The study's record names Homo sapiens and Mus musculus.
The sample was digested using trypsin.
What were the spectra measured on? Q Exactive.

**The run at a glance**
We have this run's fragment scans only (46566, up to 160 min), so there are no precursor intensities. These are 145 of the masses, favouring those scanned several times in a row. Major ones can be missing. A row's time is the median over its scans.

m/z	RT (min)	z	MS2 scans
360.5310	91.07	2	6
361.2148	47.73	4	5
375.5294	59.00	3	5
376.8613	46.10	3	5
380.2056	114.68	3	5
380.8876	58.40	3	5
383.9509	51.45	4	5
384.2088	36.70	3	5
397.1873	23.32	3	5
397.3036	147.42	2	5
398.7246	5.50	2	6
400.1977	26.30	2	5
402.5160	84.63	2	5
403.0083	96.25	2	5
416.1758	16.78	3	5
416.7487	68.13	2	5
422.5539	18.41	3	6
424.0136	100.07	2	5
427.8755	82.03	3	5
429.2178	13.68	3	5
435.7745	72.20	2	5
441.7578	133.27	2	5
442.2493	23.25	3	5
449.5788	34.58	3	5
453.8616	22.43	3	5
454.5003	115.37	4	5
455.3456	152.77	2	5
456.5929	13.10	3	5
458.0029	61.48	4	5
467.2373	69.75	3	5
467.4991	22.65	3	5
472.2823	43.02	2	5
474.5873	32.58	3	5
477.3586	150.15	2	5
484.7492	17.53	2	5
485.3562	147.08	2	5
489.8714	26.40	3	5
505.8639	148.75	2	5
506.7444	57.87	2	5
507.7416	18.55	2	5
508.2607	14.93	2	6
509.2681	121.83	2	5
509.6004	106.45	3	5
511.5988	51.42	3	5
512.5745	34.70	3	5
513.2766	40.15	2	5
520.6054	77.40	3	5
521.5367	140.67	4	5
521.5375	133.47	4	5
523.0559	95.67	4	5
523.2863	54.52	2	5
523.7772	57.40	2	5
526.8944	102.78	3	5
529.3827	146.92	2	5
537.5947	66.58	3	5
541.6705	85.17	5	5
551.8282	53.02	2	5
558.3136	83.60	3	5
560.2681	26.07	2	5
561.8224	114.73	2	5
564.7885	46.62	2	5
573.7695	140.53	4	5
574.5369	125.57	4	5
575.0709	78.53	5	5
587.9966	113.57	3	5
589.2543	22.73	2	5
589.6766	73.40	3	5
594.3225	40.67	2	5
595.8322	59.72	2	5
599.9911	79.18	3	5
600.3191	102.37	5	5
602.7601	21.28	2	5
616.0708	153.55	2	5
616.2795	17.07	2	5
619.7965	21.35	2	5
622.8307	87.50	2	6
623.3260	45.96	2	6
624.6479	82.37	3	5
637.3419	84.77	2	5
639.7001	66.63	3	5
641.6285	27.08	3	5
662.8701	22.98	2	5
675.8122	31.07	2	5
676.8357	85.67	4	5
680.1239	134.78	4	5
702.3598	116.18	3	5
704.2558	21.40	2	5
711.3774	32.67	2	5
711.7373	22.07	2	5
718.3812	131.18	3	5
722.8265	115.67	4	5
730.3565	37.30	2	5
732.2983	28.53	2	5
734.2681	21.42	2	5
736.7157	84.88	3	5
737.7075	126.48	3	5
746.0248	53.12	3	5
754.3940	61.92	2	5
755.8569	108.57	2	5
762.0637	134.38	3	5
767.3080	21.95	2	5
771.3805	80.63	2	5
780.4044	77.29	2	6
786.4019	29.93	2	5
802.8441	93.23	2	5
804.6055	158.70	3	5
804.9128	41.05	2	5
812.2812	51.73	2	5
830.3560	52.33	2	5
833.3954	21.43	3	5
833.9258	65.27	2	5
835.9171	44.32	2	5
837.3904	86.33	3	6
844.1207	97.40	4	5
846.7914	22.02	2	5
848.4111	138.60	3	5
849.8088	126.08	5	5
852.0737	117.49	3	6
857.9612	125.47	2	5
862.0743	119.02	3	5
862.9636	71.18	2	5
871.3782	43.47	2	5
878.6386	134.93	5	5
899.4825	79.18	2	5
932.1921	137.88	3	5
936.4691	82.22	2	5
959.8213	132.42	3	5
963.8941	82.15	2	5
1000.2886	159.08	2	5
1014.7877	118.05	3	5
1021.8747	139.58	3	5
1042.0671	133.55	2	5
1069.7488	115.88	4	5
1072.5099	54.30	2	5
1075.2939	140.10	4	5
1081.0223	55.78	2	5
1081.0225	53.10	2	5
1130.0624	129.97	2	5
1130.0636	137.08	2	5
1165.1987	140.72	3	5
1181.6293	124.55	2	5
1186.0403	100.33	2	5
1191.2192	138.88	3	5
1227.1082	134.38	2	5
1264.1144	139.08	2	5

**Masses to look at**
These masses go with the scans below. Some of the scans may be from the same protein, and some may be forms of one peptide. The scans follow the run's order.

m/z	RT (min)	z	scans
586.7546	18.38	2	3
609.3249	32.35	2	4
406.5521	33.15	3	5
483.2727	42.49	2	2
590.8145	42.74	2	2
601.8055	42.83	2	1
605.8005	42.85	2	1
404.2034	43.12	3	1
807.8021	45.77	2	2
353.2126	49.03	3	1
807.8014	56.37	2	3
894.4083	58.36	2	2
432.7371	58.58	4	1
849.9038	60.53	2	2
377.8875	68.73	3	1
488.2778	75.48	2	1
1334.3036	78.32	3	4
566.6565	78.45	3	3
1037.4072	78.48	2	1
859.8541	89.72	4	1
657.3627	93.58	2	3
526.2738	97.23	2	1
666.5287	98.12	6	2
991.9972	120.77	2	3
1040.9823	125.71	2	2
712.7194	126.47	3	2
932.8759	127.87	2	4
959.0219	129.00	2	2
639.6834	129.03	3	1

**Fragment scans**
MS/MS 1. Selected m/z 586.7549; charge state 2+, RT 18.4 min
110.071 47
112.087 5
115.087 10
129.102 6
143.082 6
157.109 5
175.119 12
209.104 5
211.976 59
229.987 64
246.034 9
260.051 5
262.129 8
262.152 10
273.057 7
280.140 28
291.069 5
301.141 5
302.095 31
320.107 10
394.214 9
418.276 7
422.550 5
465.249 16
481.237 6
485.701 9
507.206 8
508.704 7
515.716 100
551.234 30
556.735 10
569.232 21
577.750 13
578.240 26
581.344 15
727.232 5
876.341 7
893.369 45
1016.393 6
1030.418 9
Top hit: not identified

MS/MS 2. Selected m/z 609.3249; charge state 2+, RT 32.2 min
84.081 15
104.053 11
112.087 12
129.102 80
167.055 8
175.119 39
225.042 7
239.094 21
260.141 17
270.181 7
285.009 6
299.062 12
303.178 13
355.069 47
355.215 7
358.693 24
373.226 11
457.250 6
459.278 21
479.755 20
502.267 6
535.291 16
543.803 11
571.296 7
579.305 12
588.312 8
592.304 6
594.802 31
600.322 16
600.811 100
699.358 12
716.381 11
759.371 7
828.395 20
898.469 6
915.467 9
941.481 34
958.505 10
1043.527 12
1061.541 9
Top hit: MKLEQERQR, probability 0.99
From: Arginine and glutamate-rich protein 1 (ARGLU1, Q9NWB6, Homo sapiens)
Fragment assignments: y1 = 175.119, y2 = 303.178, y3 = 459.278, y5 = 716.381, y5^2 = 358.693, y7 = 958.505, y7^2 = 479.755, y8^2 = 543.803, b2 = 260.141, b3 = 373.226, b4 = 502.267, b6 = 759.371, b7 = 915.467, b8 = 1043.527, y4-NH3 = 571.296, y5-NH3 = 699.358, y6-NH3 = 828.395, y7-NH3 = 941.481, y8-NH3^2 = 535.291, b3-H2O = 355.215, p-H2O^2 = 600.322, p-NH3^2 = 600.811, imm. K-NH3 = 84.081, imm. M = 104.053, imm. R-NH3 = 112.087

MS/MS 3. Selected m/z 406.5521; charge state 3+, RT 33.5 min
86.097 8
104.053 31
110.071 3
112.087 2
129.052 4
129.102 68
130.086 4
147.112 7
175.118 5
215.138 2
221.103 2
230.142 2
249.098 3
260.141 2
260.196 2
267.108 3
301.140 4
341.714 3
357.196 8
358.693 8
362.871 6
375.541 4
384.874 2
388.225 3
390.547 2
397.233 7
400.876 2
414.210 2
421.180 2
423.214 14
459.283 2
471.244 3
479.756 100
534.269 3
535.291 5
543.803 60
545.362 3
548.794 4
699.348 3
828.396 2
The same neutral mass as scan 2, in a different charge state. Shared peaks include scan 2's b2, y1, y5^2, y7^2 and y8^2.
Top hit: MKLEQERQR, probability 0.99
From: Arginine and glutamate-rich protein 1 (ARGLU1, Q9NWB6, Homo sapiens)
Fragment assignments: y1 = 175.118, y3^2 = 230.142, y5^2 = 358.693, y6^2 = 423.214, y7^2 = 479.756, y8^2 = 543.803, y8^3 = 362.871, b2 = 260.141, y5-NH3 = 699.348, y6-NH3 = 828.396, y6-H2O^2 = 414.210, y7-NH3^2 = 471.244, y8-NH3^2 = 535.291, p-NH3^3 = 400.876, imm. L/I = 86.097, imm. M = 104.053, imm. R-NH3 = 112.087

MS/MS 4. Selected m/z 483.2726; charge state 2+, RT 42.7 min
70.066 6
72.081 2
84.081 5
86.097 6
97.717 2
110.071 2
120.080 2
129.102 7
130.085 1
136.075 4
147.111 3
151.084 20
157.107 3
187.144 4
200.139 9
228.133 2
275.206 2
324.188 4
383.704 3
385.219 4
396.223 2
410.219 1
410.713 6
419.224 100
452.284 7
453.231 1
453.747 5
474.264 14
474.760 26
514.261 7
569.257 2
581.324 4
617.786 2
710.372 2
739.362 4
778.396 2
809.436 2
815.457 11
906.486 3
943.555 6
Top hit: no confident match

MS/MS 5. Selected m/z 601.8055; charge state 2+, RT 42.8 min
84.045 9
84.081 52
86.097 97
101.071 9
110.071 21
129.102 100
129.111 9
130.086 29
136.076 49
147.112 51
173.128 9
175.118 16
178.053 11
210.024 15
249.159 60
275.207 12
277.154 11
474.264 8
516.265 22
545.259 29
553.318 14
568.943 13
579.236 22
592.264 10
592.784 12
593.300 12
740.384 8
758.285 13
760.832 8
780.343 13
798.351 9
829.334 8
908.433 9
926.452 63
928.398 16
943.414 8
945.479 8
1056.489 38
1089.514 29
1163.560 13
Top hit: IYGESADAVKK with a sodium ion in place of a proton (+21.982 Da) (unlocalised), probability 0.90
From: RNA-binding protein FXR1 (FXR1, P51114, Homo sapiens)
Fragment assignments: y1 = 147.112, y2 = 275.207, y7 = 740.384, y9 = 926.452, y10 = 1089.514, y10^2 = 545.259, b2 = 277.154, b7 = 758.285, b8 = 829.334, b9 = 928.398, b10 = 1056.489, y1-H2O = 129.102, y1-NH3 = 130.086, y9-H2O = 908.433, a2 = 249.159, p-NH3^2 = 593.300, imm. E-H2O = 84.045, imm. K-NH3 = 84.081, imm. L/I = 86.097, imm. Y = 136.076

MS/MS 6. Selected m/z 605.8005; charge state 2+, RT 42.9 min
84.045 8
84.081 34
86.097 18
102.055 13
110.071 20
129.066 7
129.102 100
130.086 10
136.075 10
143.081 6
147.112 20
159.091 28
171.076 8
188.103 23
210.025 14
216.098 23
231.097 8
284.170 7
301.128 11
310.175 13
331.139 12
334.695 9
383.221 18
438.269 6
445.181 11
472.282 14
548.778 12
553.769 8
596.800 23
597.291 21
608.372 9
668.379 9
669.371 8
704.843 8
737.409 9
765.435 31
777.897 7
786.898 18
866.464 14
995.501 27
Top hit: NTEEEGLKYK, probability 0.99
From: Bcl-2-associated transcription factor 1 (BCLAF1, Q9NYF8, Homo sapiens)
Fragment assignments: y1 = 147.112, y2 = 310.175, y3 = 438.269, y5 = 608.372, y7 = 866.464, y8 = 995.501, y9^2 = 548.778, b2 = 216.098, y1-H2O = 129.102, y1-NH3 = 130.086, a2 = 188.103, p-NH3^2 = 597.291, imm. E-H2O = 84.045, imm. K-NH3 = 84.081, imm. L/I = 86.097, imm. E = 102.055, imm. Y = 136.075

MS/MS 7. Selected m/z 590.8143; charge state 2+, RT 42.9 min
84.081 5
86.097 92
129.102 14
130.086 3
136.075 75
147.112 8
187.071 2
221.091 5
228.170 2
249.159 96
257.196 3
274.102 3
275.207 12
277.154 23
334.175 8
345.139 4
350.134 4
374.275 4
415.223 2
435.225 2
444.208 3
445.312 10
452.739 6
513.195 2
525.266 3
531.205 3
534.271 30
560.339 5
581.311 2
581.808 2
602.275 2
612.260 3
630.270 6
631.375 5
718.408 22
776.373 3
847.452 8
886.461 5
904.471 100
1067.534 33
Against scan 5, this peptide measures about 21.98 Da lighter. Shared peaks include scan 5's b2, y1 and y2. Moved by the same mass, divided by the ion's charge: that scan's y7 to 718.408, y9 to 904.471, y10 to 1067.534, y10^2 to 534.271.
Top hit: IYGESADAVKK, probability 0.99
From: RNA-binding protein FXR1 (FXR1, P51114, Homo sapiens)
Fragment assignments: y1 = 147.112, y2 = 275.207, y3 = 374.275, y4 = 445.312, y5 = 560.339, y6 = 631.375, y7 = 718.408, y8 = 847.452, y9 = 904.471, y9^2 = 452.739, y10 = 1067.534, y10^2 = 534.271, b2 = 277.154, b3 = 334.175, y1-H2O = 129.102, y1-NH3 = 130.086, y2-H2O = 257.196, y8-H2O^2 = 415.223, y9-H2O = 886.461, y10-H2O^2 = 525.266, a2 = 249.159, p-H2O^2 = 581.808, internal GE = 187.071, internal YG = 221.091, internal VK = 228.170, internal GES = 274.102, internal GESA = 345.139, internal YGE = 350.134, imm. K-NH3 = 84.081, imm. L/I = 86.097, imm. Y = 136.075

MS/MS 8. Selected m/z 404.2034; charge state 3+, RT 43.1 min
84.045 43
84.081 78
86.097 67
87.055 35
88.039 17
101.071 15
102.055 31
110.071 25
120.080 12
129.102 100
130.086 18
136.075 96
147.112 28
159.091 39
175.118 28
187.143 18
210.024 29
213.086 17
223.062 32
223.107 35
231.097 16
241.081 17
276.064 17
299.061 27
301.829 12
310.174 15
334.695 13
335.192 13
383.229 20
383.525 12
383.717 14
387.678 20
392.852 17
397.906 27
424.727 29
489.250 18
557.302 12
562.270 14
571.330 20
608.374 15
The same neutral mass as scan 6, at another charge and at about the same time. Shared peaks include scan 6's y1, y2 and y5.
Top hit: NTEEEGLKYK, probability 0.90
From: Bcl-2-associated transcription factor 1 (BCLAF1, Q9NYF8, Homo sapiens)
Fragment assignments: y1 = 147.112, y2 = 310.174, y5 = 608.374, y1-H2O = 129.102, y1-NH3 = 130.086, y7-H2O^2 = 424.727, y8-H2O^2 = 489.250, a1 = 87.055, imm. E-H2O = 84.045, imm. K-NH3 = 84.081, imm. L/I = 86.097, imm. E = 102.055, imm. Y = 136.075

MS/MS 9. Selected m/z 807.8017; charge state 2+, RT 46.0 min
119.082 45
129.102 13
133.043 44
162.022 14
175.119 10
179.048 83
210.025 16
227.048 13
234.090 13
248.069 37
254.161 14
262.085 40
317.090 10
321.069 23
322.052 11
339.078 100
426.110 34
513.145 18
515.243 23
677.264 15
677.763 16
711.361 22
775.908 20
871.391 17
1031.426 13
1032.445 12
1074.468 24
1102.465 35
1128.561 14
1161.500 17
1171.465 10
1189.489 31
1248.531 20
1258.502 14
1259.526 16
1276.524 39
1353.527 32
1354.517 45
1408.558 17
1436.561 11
Top hit: SC(+57.02)PRPLC(+57.02)C(+57.02)ASSC(+57.02)C(+57.02), probability 0.99
From: Keratin-associated protein 4-9 (KRTAP4-9, Q9BYQ8, Homo sapiens) (or a close relative), a common contaminant
Fragment assignments: y1 = 179.048, y2 = 339.078, y3 = 426.110, y4 = 513.145, b2 = 248.069, b6 = 711.361, b7 = 871.391, b8 = 1031.426, b9 = 1102.465, b10 = 1189.489, b11 = 1276.524, b12 = 1436.561, y2-H2O = 321.069, b10-H2O = 1171.465, b11-H2O = 1258.502, a9 = 1074.468, a10 = 1161.500, a11 = 1248.531, a12 = 1408.558, internal PR = 254.161, imm. C(cam) = 133.043

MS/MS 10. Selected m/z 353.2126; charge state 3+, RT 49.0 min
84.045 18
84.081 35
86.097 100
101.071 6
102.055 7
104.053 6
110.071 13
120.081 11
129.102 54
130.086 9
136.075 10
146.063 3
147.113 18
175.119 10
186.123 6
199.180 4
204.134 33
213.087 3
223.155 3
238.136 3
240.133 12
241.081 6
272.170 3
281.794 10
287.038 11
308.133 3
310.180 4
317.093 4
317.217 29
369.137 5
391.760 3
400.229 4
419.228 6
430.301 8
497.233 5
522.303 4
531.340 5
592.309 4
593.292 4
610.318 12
Top hit: EEQKIILGK, probability 0.99
From: Arginine and glutamate-rich protein 1 (ARGLU1, Q9NWB6, Homo sapiens)
Fragment assignments: y1 = 147.113, y2 = 204.134, y3 = 317.217, y4 = 430.301, y1-H2O = 129.102, y1-NH3 = 130.086, y2-H2O = 186.123, y7-NH3^2 = 391.760, b2-H2O = 241.081, b3-H2O = 369.137, b4-H2O = 497.233, b5-H2O = 610.318, a1 = 102.055, imm. E-H2O = 84.045, imm. K-NH3 = 84.081, imm. L/I = 86.097, imm. Q = 101.071

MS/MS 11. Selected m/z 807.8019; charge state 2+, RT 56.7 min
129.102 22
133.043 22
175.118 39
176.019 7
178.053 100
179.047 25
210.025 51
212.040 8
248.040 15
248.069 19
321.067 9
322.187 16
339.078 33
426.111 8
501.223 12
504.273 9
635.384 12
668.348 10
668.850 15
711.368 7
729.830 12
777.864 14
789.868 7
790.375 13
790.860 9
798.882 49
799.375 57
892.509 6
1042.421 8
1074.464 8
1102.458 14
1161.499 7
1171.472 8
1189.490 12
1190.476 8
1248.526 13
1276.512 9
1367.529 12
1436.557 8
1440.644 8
Same precursor as scan 9, but 11 min later. Shared peaks include that scan's b6, b9, b10, b11, b12, y1, y2 and y3.
Top hit: SC(+57.02)PRPLC(+57.02)C(+57.02)ASSC(+57.02)C(+57.02), probability 0.99
From: Keratin-associated protein 4-9 (KRTAP4-9, Q9BYQ8, Homo sapiens) (or a close relative), a common contaminant
Fragment assignments: y1 = 179.047, y2 = 339.078, y3 = 426.111, y11 = 1367.529, b2 = 248.069, b4 = 501.223, b6 = 711.368, b9 = 1102.458, b10 = 1189.490, b11 = 1276.512, b12 = 1436.557, y2-H2O = 321.067, b10-H2O = 1171.472, a9 = 1074.464, a10 = 1161.499, a11 = 1248.526, imm. C(cam) = 133.043

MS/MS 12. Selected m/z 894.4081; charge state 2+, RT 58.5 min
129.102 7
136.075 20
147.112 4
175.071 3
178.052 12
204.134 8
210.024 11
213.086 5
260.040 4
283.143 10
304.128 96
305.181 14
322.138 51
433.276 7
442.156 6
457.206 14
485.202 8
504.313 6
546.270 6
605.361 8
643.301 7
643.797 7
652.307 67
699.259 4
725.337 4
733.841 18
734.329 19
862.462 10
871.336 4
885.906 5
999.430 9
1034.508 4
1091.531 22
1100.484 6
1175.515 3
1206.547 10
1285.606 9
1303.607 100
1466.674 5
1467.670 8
Top hit: SSFYPDGGDQETAKTGK, probability 0.99
From: Bcl-2-associated transcription factor 1 (BCLAF1, Q9NYF8, Homo sapiens)
Fragment assignments: y1 = 147.112, y2 = 204.134, y3 = 305.181, y4 = 433.276, y5 = 504.313, y6 = 605.361, y8 = 862.462, y10 = 1034.508, y11 = 1091.531, y11^2 = 546.270, y12 = 1206.547, y13 = 1303.607, y13^2 = 652.307, y14 = 1466.674, y14^2 = 733.841, b2 = 175.071, b3 = 322.138, b4 = 485.202, y1-H2O = 129.102, y13-H2O = 1285.606, y13-H2O^2 = 643.301, y13-NH3^2 = 643.797, b3-H2O = 304.128, a4 = 457.206, internal PD = 213.086, internal PDGGD = 442.156, imm. Y = 136.075, y14+i = 1467.670

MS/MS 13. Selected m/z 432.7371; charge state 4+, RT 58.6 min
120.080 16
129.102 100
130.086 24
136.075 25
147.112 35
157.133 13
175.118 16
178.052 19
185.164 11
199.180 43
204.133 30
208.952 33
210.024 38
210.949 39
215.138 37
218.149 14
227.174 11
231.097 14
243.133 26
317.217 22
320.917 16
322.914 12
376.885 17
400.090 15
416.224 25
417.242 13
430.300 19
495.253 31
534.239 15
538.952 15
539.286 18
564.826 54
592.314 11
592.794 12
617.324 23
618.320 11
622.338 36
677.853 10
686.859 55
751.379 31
Top hit: ILEEN(+0.98)NRKIAEAQAK, probability 0.90; else ILEENN(+0.98)RKIAEAQAK, probability 0.05
From: Arginine and glutamate-rich protein 1 (ARGLU1, Q9NWB6, Homo sapiens)
Fragment assignments for the leading candidate: y1 = 147.112, y2 = 218.149, y4 = 417.242, y6 = 617.324, y10^2 = 564.826, y10^3 = 376.885, y11^2 = 622.338, y12^2 = 686.859, y13^2 = 751.379, y14^3 = 538.952, b2 = 227.174, y1-H2O = 129.102, y1-NH3 = 130.086, y12-H2O^2 = 677.853, a2 = 199.180, y14^3+i = 539.286

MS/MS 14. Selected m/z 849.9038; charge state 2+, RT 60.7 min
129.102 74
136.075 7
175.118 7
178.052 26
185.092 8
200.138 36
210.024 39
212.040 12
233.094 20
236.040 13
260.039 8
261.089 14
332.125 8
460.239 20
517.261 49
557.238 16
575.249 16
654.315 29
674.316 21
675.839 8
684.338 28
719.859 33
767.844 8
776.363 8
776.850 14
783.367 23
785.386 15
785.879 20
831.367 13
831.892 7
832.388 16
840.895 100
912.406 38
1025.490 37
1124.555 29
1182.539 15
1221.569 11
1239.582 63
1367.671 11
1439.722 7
Top hit: EMAKDVIEEHGPSEK, probability 0.99
From: RNA-binding protein FXR1 (FXR1, P51114, Homo sapiens)
Fragment assignments: y4 = 460.239, y5 = 517.261, y6 = 654.315, y7 = 783.367, y8 = 912.406, y9 = 1025.490, y10 = 1124.555, y12 = 1367.671, y12^2 = 684.338, y13^2 = 719.859, y14^2 = 785.386, b2 = 261.089, b3 = 332.125, b5 = 575.249, b6 = 674.316, b10 = 1182.539, b11 = 1239.582, b14^2 = 776.850, y1-H2O = 129.102, y12-NH3^2 = 675.839, y14-H2O^2 = 776.363, b5-H2O = 557.238, b11-H2O = 1221.569, b14-H2O^2 = 767.844, a2 = 233.094, p-H2O^2 = 840.895, internal PS = 185.092, internal AK = 200.138

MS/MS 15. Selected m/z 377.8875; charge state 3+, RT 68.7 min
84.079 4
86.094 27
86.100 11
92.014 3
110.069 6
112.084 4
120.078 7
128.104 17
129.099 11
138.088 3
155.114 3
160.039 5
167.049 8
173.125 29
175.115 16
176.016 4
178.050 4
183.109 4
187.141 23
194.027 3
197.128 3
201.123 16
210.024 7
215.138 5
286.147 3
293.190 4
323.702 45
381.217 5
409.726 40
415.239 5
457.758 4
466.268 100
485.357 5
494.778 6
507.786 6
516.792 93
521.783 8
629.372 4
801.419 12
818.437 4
Top hit: VTLGDTLTRR, probability 0.99
From: Apoptotic chromatin condensation inducer in the nucleus (ACIN1, Q9UKV3, Homo sapiens)
Fragment assignments: y5^2 = 323.702, y6^2 = 381.217, y7 = 818.437, y7^2 = 409.726, y8^2 = 466.268, y9^2 = 516.792, b2 = 201.123, y3-NH3 = 415.239, y5-NH3 = 629.372, y8-NH3^2 = 457.758, y9-H2O^2 = 507.786, b2-H2O = 183.109, internal TL-H2O = 197.128, internal TL = 215.138, imm. L/I = 86.094

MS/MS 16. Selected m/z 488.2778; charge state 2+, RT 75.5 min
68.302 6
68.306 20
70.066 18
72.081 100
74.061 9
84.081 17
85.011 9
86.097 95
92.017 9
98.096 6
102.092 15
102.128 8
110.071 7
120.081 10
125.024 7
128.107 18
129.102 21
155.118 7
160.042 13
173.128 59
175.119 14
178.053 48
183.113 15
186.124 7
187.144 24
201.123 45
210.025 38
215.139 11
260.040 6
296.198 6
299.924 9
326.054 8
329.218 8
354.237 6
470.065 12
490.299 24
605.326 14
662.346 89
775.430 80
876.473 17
Top hit: VTLGDTLTR, probability 0.99
From: Apoptotic chromatin condensation inducer in the nucleus (ACIN1, Q9UKV3, Homo sapiens)
Fragment assignments: y1 = 175.119, y4 = 490.299, y5 = 605.326, y6 = 662.346, y7 = 775.430, y8 = 876.473, b2 = 201.123, b2-H2O = 183.113, b3-H2O = 296.198, a2 = 173.128, internal TL-CO = 187.144, internal TL = 215.139, imm. V = 72.081, imm. T = 74.061, imm. L/I = 86.097

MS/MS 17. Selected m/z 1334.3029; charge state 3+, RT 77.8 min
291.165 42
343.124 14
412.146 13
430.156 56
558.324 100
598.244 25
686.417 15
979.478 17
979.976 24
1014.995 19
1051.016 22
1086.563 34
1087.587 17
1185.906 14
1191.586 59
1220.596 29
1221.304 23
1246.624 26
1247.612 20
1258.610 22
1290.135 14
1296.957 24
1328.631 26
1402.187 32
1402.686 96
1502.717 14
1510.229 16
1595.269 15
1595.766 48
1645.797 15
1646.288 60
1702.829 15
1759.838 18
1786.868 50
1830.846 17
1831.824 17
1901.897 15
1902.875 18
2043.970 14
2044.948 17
Top hit: unknown

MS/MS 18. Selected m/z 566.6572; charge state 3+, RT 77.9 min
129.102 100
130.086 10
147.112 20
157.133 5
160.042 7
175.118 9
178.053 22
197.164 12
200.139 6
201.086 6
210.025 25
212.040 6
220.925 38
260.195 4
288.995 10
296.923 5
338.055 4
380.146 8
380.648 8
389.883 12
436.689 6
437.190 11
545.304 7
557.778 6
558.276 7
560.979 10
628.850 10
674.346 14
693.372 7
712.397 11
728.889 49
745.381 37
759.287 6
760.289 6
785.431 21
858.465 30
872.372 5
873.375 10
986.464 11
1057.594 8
Top hit: KIAEAQAKLAEEQLR, probability 0.99
From: Arginine and glutamate-rich protein 1 (ARGLU1, Q9NWB6, Homo sapiens)
Fragment assignments: y1 = 175.118, y4 = 545.304, y5 = 674.346, y6 = 745.381, y7 = 858.465, y9 = 1057.594, y11^2 = 628.850, y12^2 = 693.372, y13^2 = 728.889, y14^2 = 785.431, b7 = 712.397, p-NH3^3 = 560.979

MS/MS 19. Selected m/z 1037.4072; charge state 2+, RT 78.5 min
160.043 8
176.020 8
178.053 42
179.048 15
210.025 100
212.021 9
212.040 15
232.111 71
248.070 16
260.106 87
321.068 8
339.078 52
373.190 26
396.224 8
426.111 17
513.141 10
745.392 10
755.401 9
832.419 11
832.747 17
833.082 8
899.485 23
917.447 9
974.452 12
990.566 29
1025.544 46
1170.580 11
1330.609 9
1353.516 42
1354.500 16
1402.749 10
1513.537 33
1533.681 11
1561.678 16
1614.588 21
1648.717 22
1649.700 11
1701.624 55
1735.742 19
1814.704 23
Relative to scan 11, the neutral mass is about 459.21 Da heavier. Recurring here: that scan's y1, y2 and y3. Shifted by that mass: scan 11's b6 to 1170.580 (b10 here), b9 to 1561.678 (b13 here), b10 to 1648.717 (b14 here), b11 to 1735.742 (b15 here).
Top hit: C(+57.02)VISSC(+57.02)PRPLC(+57.02)C(+57.02)ASSC(+57.02)C(+57.02), probability 0.99
From: Keratin-associated protein 4-9 (KRTAP4-9, Q9BYQ8, Homo sapiens) (or a close relative), a common contaminant
Fragment assignments: y1 = 179.048, y2 = 339.078, y3 = 426.111, y4 = 513.141, y13 = 1614.588, y14 = 1701.624, y15 = 1814.704, b2 = 260.106, b3 = 373.190, b10 = 1170.580, b11 = 1330.609, b13 = 1561.678, b14 = 1648.717, b15 = 1735.742, y2-H2O = 321.068, a2 = 232.111, a13 = 1533.681, internal SC(+57.02) = 248.070

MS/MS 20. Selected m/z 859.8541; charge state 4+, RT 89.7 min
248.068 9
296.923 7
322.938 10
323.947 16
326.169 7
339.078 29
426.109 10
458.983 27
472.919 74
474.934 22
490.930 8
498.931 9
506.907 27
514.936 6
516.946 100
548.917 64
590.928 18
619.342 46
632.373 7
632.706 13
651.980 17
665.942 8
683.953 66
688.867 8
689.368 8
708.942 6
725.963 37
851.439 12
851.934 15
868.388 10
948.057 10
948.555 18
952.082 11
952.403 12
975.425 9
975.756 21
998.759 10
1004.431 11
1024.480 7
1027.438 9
Top hit: VSC(+57.02)HTTC(+57.02)YRPTC(+57.02)VISSC(+57.02)PRPLC(+57.02)C(+57.02)ASSC(+57.02)C(+57.02), probability 0.60
From: Keratin-associated protein 4-9 (KRTAP4-9, Q9BYQ8, Homo sapiens) (or a close relative), a common contaminant, if the peptide is right
Fragment assignments: y2 = 339.078, y3 = 426.109, b14^2 = 868.388, b24^3 = 975.425, b25^3 = 1004.431, b24^3+i = 975.756

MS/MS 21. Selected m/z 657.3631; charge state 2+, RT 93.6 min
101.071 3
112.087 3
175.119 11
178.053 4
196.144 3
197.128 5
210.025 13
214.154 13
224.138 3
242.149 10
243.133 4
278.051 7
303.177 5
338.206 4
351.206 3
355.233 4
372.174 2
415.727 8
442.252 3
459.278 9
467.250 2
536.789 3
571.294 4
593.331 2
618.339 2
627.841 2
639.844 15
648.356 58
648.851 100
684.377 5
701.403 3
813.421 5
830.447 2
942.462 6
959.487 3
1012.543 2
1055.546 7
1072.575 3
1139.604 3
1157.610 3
Top hit: QLLEELERQR, probability 0.99
From: Arginine and glutamate-rich protein 1 (ARGLU1, Q9NWB6, Homo sapiens)
Fragment assignments: y1 = 175.119, y2 = 303.177, y3 = 459.278, y5 = 701.403, y5^2 = 351.206, y6 = 830.447, y6^2 = 415.727, y7 = 959.487, y8 = 1072.575, y8^2 = 536.789, y9^2 = 593.331, b2 = 242.149, b3 = 355.233, b9 = 1139.604, y3-NH3 = 442.252, y4-NH3 = 571.294, y5-NH3 = 684.377, y6-NH3 = 813.421, y7-NH3 = 942.462, y8-NH3 = 1055.546, b2-H2O = 224.138, b3-NH3 = 338.206, b4-NH3 = 467.250, a1 = 101.071, a2 = 214.154, p-H2O^2 = 648.356, p-NH3^2 = 648.851, internal LE = 243.133, internal LEE = 372.174, imm. R-NH3 = 112.087

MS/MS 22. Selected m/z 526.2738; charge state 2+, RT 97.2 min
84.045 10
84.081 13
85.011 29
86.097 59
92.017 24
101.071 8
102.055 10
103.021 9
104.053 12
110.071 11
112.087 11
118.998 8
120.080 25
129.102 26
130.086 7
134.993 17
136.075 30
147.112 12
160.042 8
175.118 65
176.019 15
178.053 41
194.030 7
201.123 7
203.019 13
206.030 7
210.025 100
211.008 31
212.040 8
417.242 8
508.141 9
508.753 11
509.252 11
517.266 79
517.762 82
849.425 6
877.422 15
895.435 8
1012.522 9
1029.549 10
Top hit: no peptide assigned

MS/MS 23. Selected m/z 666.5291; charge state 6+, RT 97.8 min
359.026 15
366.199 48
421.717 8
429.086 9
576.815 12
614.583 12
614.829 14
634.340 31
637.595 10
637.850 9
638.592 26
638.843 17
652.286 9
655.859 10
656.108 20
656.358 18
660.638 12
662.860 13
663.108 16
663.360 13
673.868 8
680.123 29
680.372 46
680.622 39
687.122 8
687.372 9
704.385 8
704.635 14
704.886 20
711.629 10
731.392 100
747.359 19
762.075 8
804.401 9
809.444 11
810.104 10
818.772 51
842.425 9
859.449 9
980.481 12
Top hit: GLLVDRPSETKTEEQGIPRPLHPPPPPPVQPPQHPR, probability 0.60
From: Apoptotic chromatin condensation inducer in the nucleus (ACIN1, Q9UKV3, Homo sapiens), if the peptide is right
Fragment assignments: y5 = 634.340, y6 = 731.392, y6^2 = 366.199, y7 = 859.449, y10^2 = 576.815, y12^2 = 673.868, b15^2 = 842.425, b22^3 = 818.772, y7-NH3^2 = 421.717

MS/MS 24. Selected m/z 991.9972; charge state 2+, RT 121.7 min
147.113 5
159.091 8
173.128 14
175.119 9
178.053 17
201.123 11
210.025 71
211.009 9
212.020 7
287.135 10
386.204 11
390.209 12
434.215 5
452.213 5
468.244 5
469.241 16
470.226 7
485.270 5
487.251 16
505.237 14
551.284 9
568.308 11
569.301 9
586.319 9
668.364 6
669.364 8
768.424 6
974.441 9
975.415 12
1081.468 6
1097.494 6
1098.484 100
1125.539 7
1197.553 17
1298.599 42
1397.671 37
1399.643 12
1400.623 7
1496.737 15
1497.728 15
Top hit: no confident match

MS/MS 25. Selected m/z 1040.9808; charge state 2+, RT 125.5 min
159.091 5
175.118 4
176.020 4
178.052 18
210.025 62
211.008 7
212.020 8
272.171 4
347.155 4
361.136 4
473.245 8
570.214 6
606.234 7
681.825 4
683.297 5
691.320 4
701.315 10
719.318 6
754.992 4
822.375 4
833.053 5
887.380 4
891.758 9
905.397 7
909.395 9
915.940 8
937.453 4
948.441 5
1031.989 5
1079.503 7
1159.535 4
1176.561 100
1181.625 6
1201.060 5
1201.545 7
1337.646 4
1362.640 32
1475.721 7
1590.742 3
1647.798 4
Top hit: SSATSGDIWPGLSAYDNSPR, probability 0.99
From: Bcl-2-associated transcription factor 1 (BCLAF1, Q9NYF8, Homo sapiens)
Fragment assignments: y1 = 175.118, y2 = 272.171, y4 = 473.245, y7 = 822.375, y8 = 909.395, y10 = 1079.503, y11 = 1176.561, y12 = 1362.640, y12^2 = 681.825, y13 = 1475.721, y14 = 1590.742, b4 = 347.155, b7 = 606.234, b8 = 719.318, b9 = 905.397, y11-NH3 = 1159.535, b8-H2O = 701.315, b9-H2O = 887.380, a8 = 691.320, internal TSGD = 361.136, imm. W = 159.091

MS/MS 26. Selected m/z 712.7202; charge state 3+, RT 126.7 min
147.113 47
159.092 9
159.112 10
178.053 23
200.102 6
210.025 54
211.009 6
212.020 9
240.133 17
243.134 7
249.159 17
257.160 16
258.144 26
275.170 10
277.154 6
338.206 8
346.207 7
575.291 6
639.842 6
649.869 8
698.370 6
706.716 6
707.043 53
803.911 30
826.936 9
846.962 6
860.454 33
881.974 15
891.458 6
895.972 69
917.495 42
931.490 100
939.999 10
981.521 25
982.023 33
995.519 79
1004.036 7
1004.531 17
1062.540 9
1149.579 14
Top hit: (-17.03)-QLLEELERQRQAELAAQK, probability 0.90
From: Arginine and glutamate-rich protein 1 (ARGLU1, Q9NWB6, Homo sapiens)
Fragment assignments: y1 = 147.113, y2 = 275.170, y3 = 346.207, y11^2 = 649.869, b3 = 338.206, b10^2 = 639.842, b13^2 = 803.911, b14^2 = 860.454, b15^2 = 895.972, b16^2 = 931.490, b17^2 = 995.519, y2-H2O = 257.160, y2-NH3 = 258.144, y14-NH3^2 = 826.936, y15-NH3^2 = 891.458, p-H2O^3 = 706.716, p-NH3^3 = 707.043, internal QA = 200.102, internal LE = 243.134

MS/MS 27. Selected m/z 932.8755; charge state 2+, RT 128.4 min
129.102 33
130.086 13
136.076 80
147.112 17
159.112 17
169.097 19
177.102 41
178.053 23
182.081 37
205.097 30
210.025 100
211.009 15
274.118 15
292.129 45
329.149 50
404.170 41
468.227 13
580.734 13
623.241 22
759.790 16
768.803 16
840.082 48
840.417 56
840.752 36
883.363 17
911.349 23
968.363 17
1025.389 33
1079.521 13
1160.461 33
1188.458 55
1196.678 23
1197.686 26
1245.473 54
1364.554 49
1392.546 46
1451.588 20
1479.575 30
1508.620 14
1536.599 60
Top hit: SC(+57.02)RPSC(+57.02)YGGYGFSGFY, probability 0.99
From: Keratin-associated protein 19-5 (KRTAP19-5, Q3LI72, Homo sapiens) (or a close relative), a common contaminant
Fragment assignments: y1 = 182.081, y2 = 329.149, b3 = 404.170, b7 = 911.349, b8 = 968.363, b9 = 1025.389, b10 = 1188.458, b11 = 1245.473, b11^2 = 623.241, b12 = 1392.546, b13 = 1479.575, b14 = 1536.599, b14^2 = 768.803, b14-H2O^2 = 759.790, a10 = 1160.461, a12 = 1364.554, a13 = 1451.588, internal GF-CO = 177.102, internal GF = 205.097, internal GFS-H2O = 274.118, internal GFS = 292.129, imm. Y = 136.076

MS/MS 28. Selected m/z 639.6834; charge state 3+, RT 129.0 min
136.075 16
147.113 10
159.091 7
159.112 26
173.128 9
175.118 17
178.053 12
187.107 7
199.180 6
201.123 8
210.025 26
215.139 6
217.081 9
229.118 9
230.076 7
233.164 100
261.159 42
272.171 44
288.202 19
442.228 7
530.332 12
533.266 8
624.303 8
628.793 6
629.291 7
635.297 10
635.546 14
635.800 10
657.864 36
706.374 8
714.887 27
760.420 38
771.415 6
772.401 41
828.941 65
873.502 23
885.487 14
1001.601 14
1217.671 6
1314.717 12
Top hit: FLIDNPSEKITEIELR, probability 0.99
From: Cleavage and polyadenylation specificity factor subunit 2 (CPSF2, Q9P2I0, Homo sapiens)
Fragment assignments: y1 = 175.118, y2 = 288.202, y4 = 530.332, y6 = 760.420, y7 = 873.502, y8 = 1001.601, y10 = 1217.671, y11 = 1314.717, y11^2 = 657.864, y12^2 = 714.887, y13^2 = 772.401, y14^2 = 828.941, y15^2 = 885.487, b2 = 261.159, y12-NH3^2 = 706.374, a2 = 233.164, internal ID-CO = 201.123, internal IT = 215.139, internal SE = 217.081, internal ID = 229.118, internal DN = 230.076, internal PSEK = 442.228

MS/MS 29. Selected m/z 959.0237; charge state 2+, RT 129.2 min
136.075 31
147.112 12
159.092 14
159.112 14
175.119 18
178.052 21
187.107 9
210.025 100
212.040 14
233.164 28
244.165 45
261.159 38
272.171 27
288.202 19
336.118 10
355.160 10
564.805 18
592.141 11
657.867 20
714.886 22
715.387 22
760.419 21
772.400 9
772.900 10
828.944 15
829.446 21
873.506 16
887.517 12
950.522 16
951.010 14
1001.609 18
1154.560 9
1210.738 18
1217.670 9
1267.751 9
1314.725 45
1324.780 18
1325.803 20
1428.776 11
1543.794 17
Same neutral mass as scan 28, at another charge and at about the same time. Recurring here: scan 28's y6, y7, y10, y11, y11^2, y12^2, y13^2 and y14^2.
Top hit: FLIDNPSEKITEIELR, probability 0.99
From: Cleavage and polyadenylation specificity factor subunit 2 (CPSF2, Q9P2I0, Homo sapiens)
Fragment assignments: y1 = 175.119, y2 = 288.202, y6 = 760.419, y7 = 873.506, y10 = 1217.670, y11 = 1314.725, y11^2 = 657.867, y12 = 1428.776, y12^2 = 714.886, y13 = 1543.794, y13^2 = 772.400, y14^2 = 828.944, b2 = 261.159, a2 = 233.164, y12^2+i = 715.387, y13^2+i = 772.900, y14^2+i = 829.446

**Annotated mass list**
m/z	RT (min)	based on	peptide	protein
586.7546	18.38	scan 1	unlabelled	-
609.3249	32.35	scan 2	MKLEQERQR	ARGLU1
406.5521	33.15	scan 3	MKLEQERQR	ARGLU1
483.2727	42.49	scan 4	unlabelled	-
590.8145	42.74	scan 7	IYGESADAVKK	FXR1
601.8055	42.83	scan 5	IYGESADAVKK with a sodium ion in place of a proton (+21.982 Da) (unlocalised)	FXR1
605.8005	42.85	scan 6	NTEEEGLKYK	BCLAF1
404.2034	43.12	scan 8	NTEEEGLKYK	BCLAF1
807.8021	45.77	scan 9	SC(+57.02)PRPLC(+57.02)C(+57.02)ASSC(+57.02)C(+57.02)	KRTAP4-9 of Homo sapiens (or a close relative), a contaminant
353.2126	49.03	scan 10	EEQKIILGK	ARGLU1
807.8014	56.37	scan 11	SC(+57.02)PRPLC(+57.02)C(+57.02)ASSC(+57.02)C(+57.02)	KRTAP4-9 of Homo sapiens (or a close relative), a contaminant
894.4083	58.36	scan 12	SSFYPDGGDQETAKTGK	BCLAF1
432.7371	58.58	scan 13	ILEEN(+0.98)NRKIAEAQAK (site uncertain)	ARGLU1
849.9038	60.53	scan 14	EMAKDVIEEHGPSEK	FXR1
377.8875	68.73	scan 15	VTLGDTLTRR	ACIN1
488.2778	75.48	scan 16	VTLGDTLTR	ACIN1
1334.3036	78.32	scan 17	unlabelled	-
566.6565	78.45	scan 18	KIAEAQAKLAEEQLR	ARGLU1
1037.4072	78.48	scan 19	C(+57.02)VISSC(+57.02)PRPLC(+57.02)C(+57.02)ASSC(+57.02)C(+57.02)	KRTAP4-9 of Homo sapiens (or a close relative), a contaminant
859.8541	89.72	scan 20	VSC(+57.02)HTTC(+57.02)YRPTC(+57.02)VISSC(+57.02)PRPLC(+57.02)C(+57.02)ASSC(+57.02)C(+57.02) (uncertain)	KRTAP4-9 of Homo sapiens (or a close relative), a contaminant, if the peptide is right
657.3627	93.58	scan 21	QLLEELERQR	ARGLU1
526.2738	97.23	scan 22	unlabelled	-
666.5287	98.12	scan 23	GLLVDRPSETKTEEQGIPRPLHPPPPPPVQPPQHPR (uncertain)	ACIN1, if the peptide is right
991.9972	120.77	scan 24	unlabelled	-
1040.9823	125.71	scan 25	SSATSGDIWPGLSAYDNSPR	BCLAF1
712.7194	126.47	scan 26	(-17.03)-QLLEELERQRQAELAAQK	ARGLU1
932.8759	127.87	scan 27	SC(+57.02)RPSC(+57.02)YGGYGFSGFY	KRTAP19-5 of Homo sapiens (or a close relative), a contaminant
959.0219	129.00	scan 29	FLIDNPSEKITEIELR	CPSF2
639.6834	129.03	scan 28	FLIDNPSEKITEIELR	CPSF2

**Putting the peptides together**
- Scans 2, 3, 10, 13, 18, 21 and 26: 6 peptides of Arginine and glutamate-rich protein 1 (ARGLU1, Q9NWB6, Homo sapiens). These scans cover residues 171-188, 204-225, 238-246 and 250-258 of its 273 residues.
- Scans 5, 7 and 14: 2 peptides of RNA-binding protein FXR1 (FXR1, P51114, Homo sapiens). These scans cover residues 264-274 and 564-578 of its 621 residues.
- Scans 6, 8, 12 and 25: 3 peptides of Bcl-2-associated transcription factor 1 (BCLAF1, Q9NYF8, Homo sapiens). These scans cover residues 205-224, 319-335 and 430-439 of its 920 residues.
- Scans 9, 11 and 19: 2 peptides of Keratin-associated protein 4-9 (KRTAP4-9, Q9BYQ8, Homo sapiens), a common contaminant. These scans cover residues 194-210 of its 210 residues. Each could also come from a close relative. Scan 20 may belong here too.
- Scans 15 and 16: 2 peptides of Apoptotic chromatin condensation inducer in the nucleus (ACIN1, Q9UKV3, Homo sapiens). These scans cover residues 971-980 of its 1341 residues. Scan 23 may belong here too.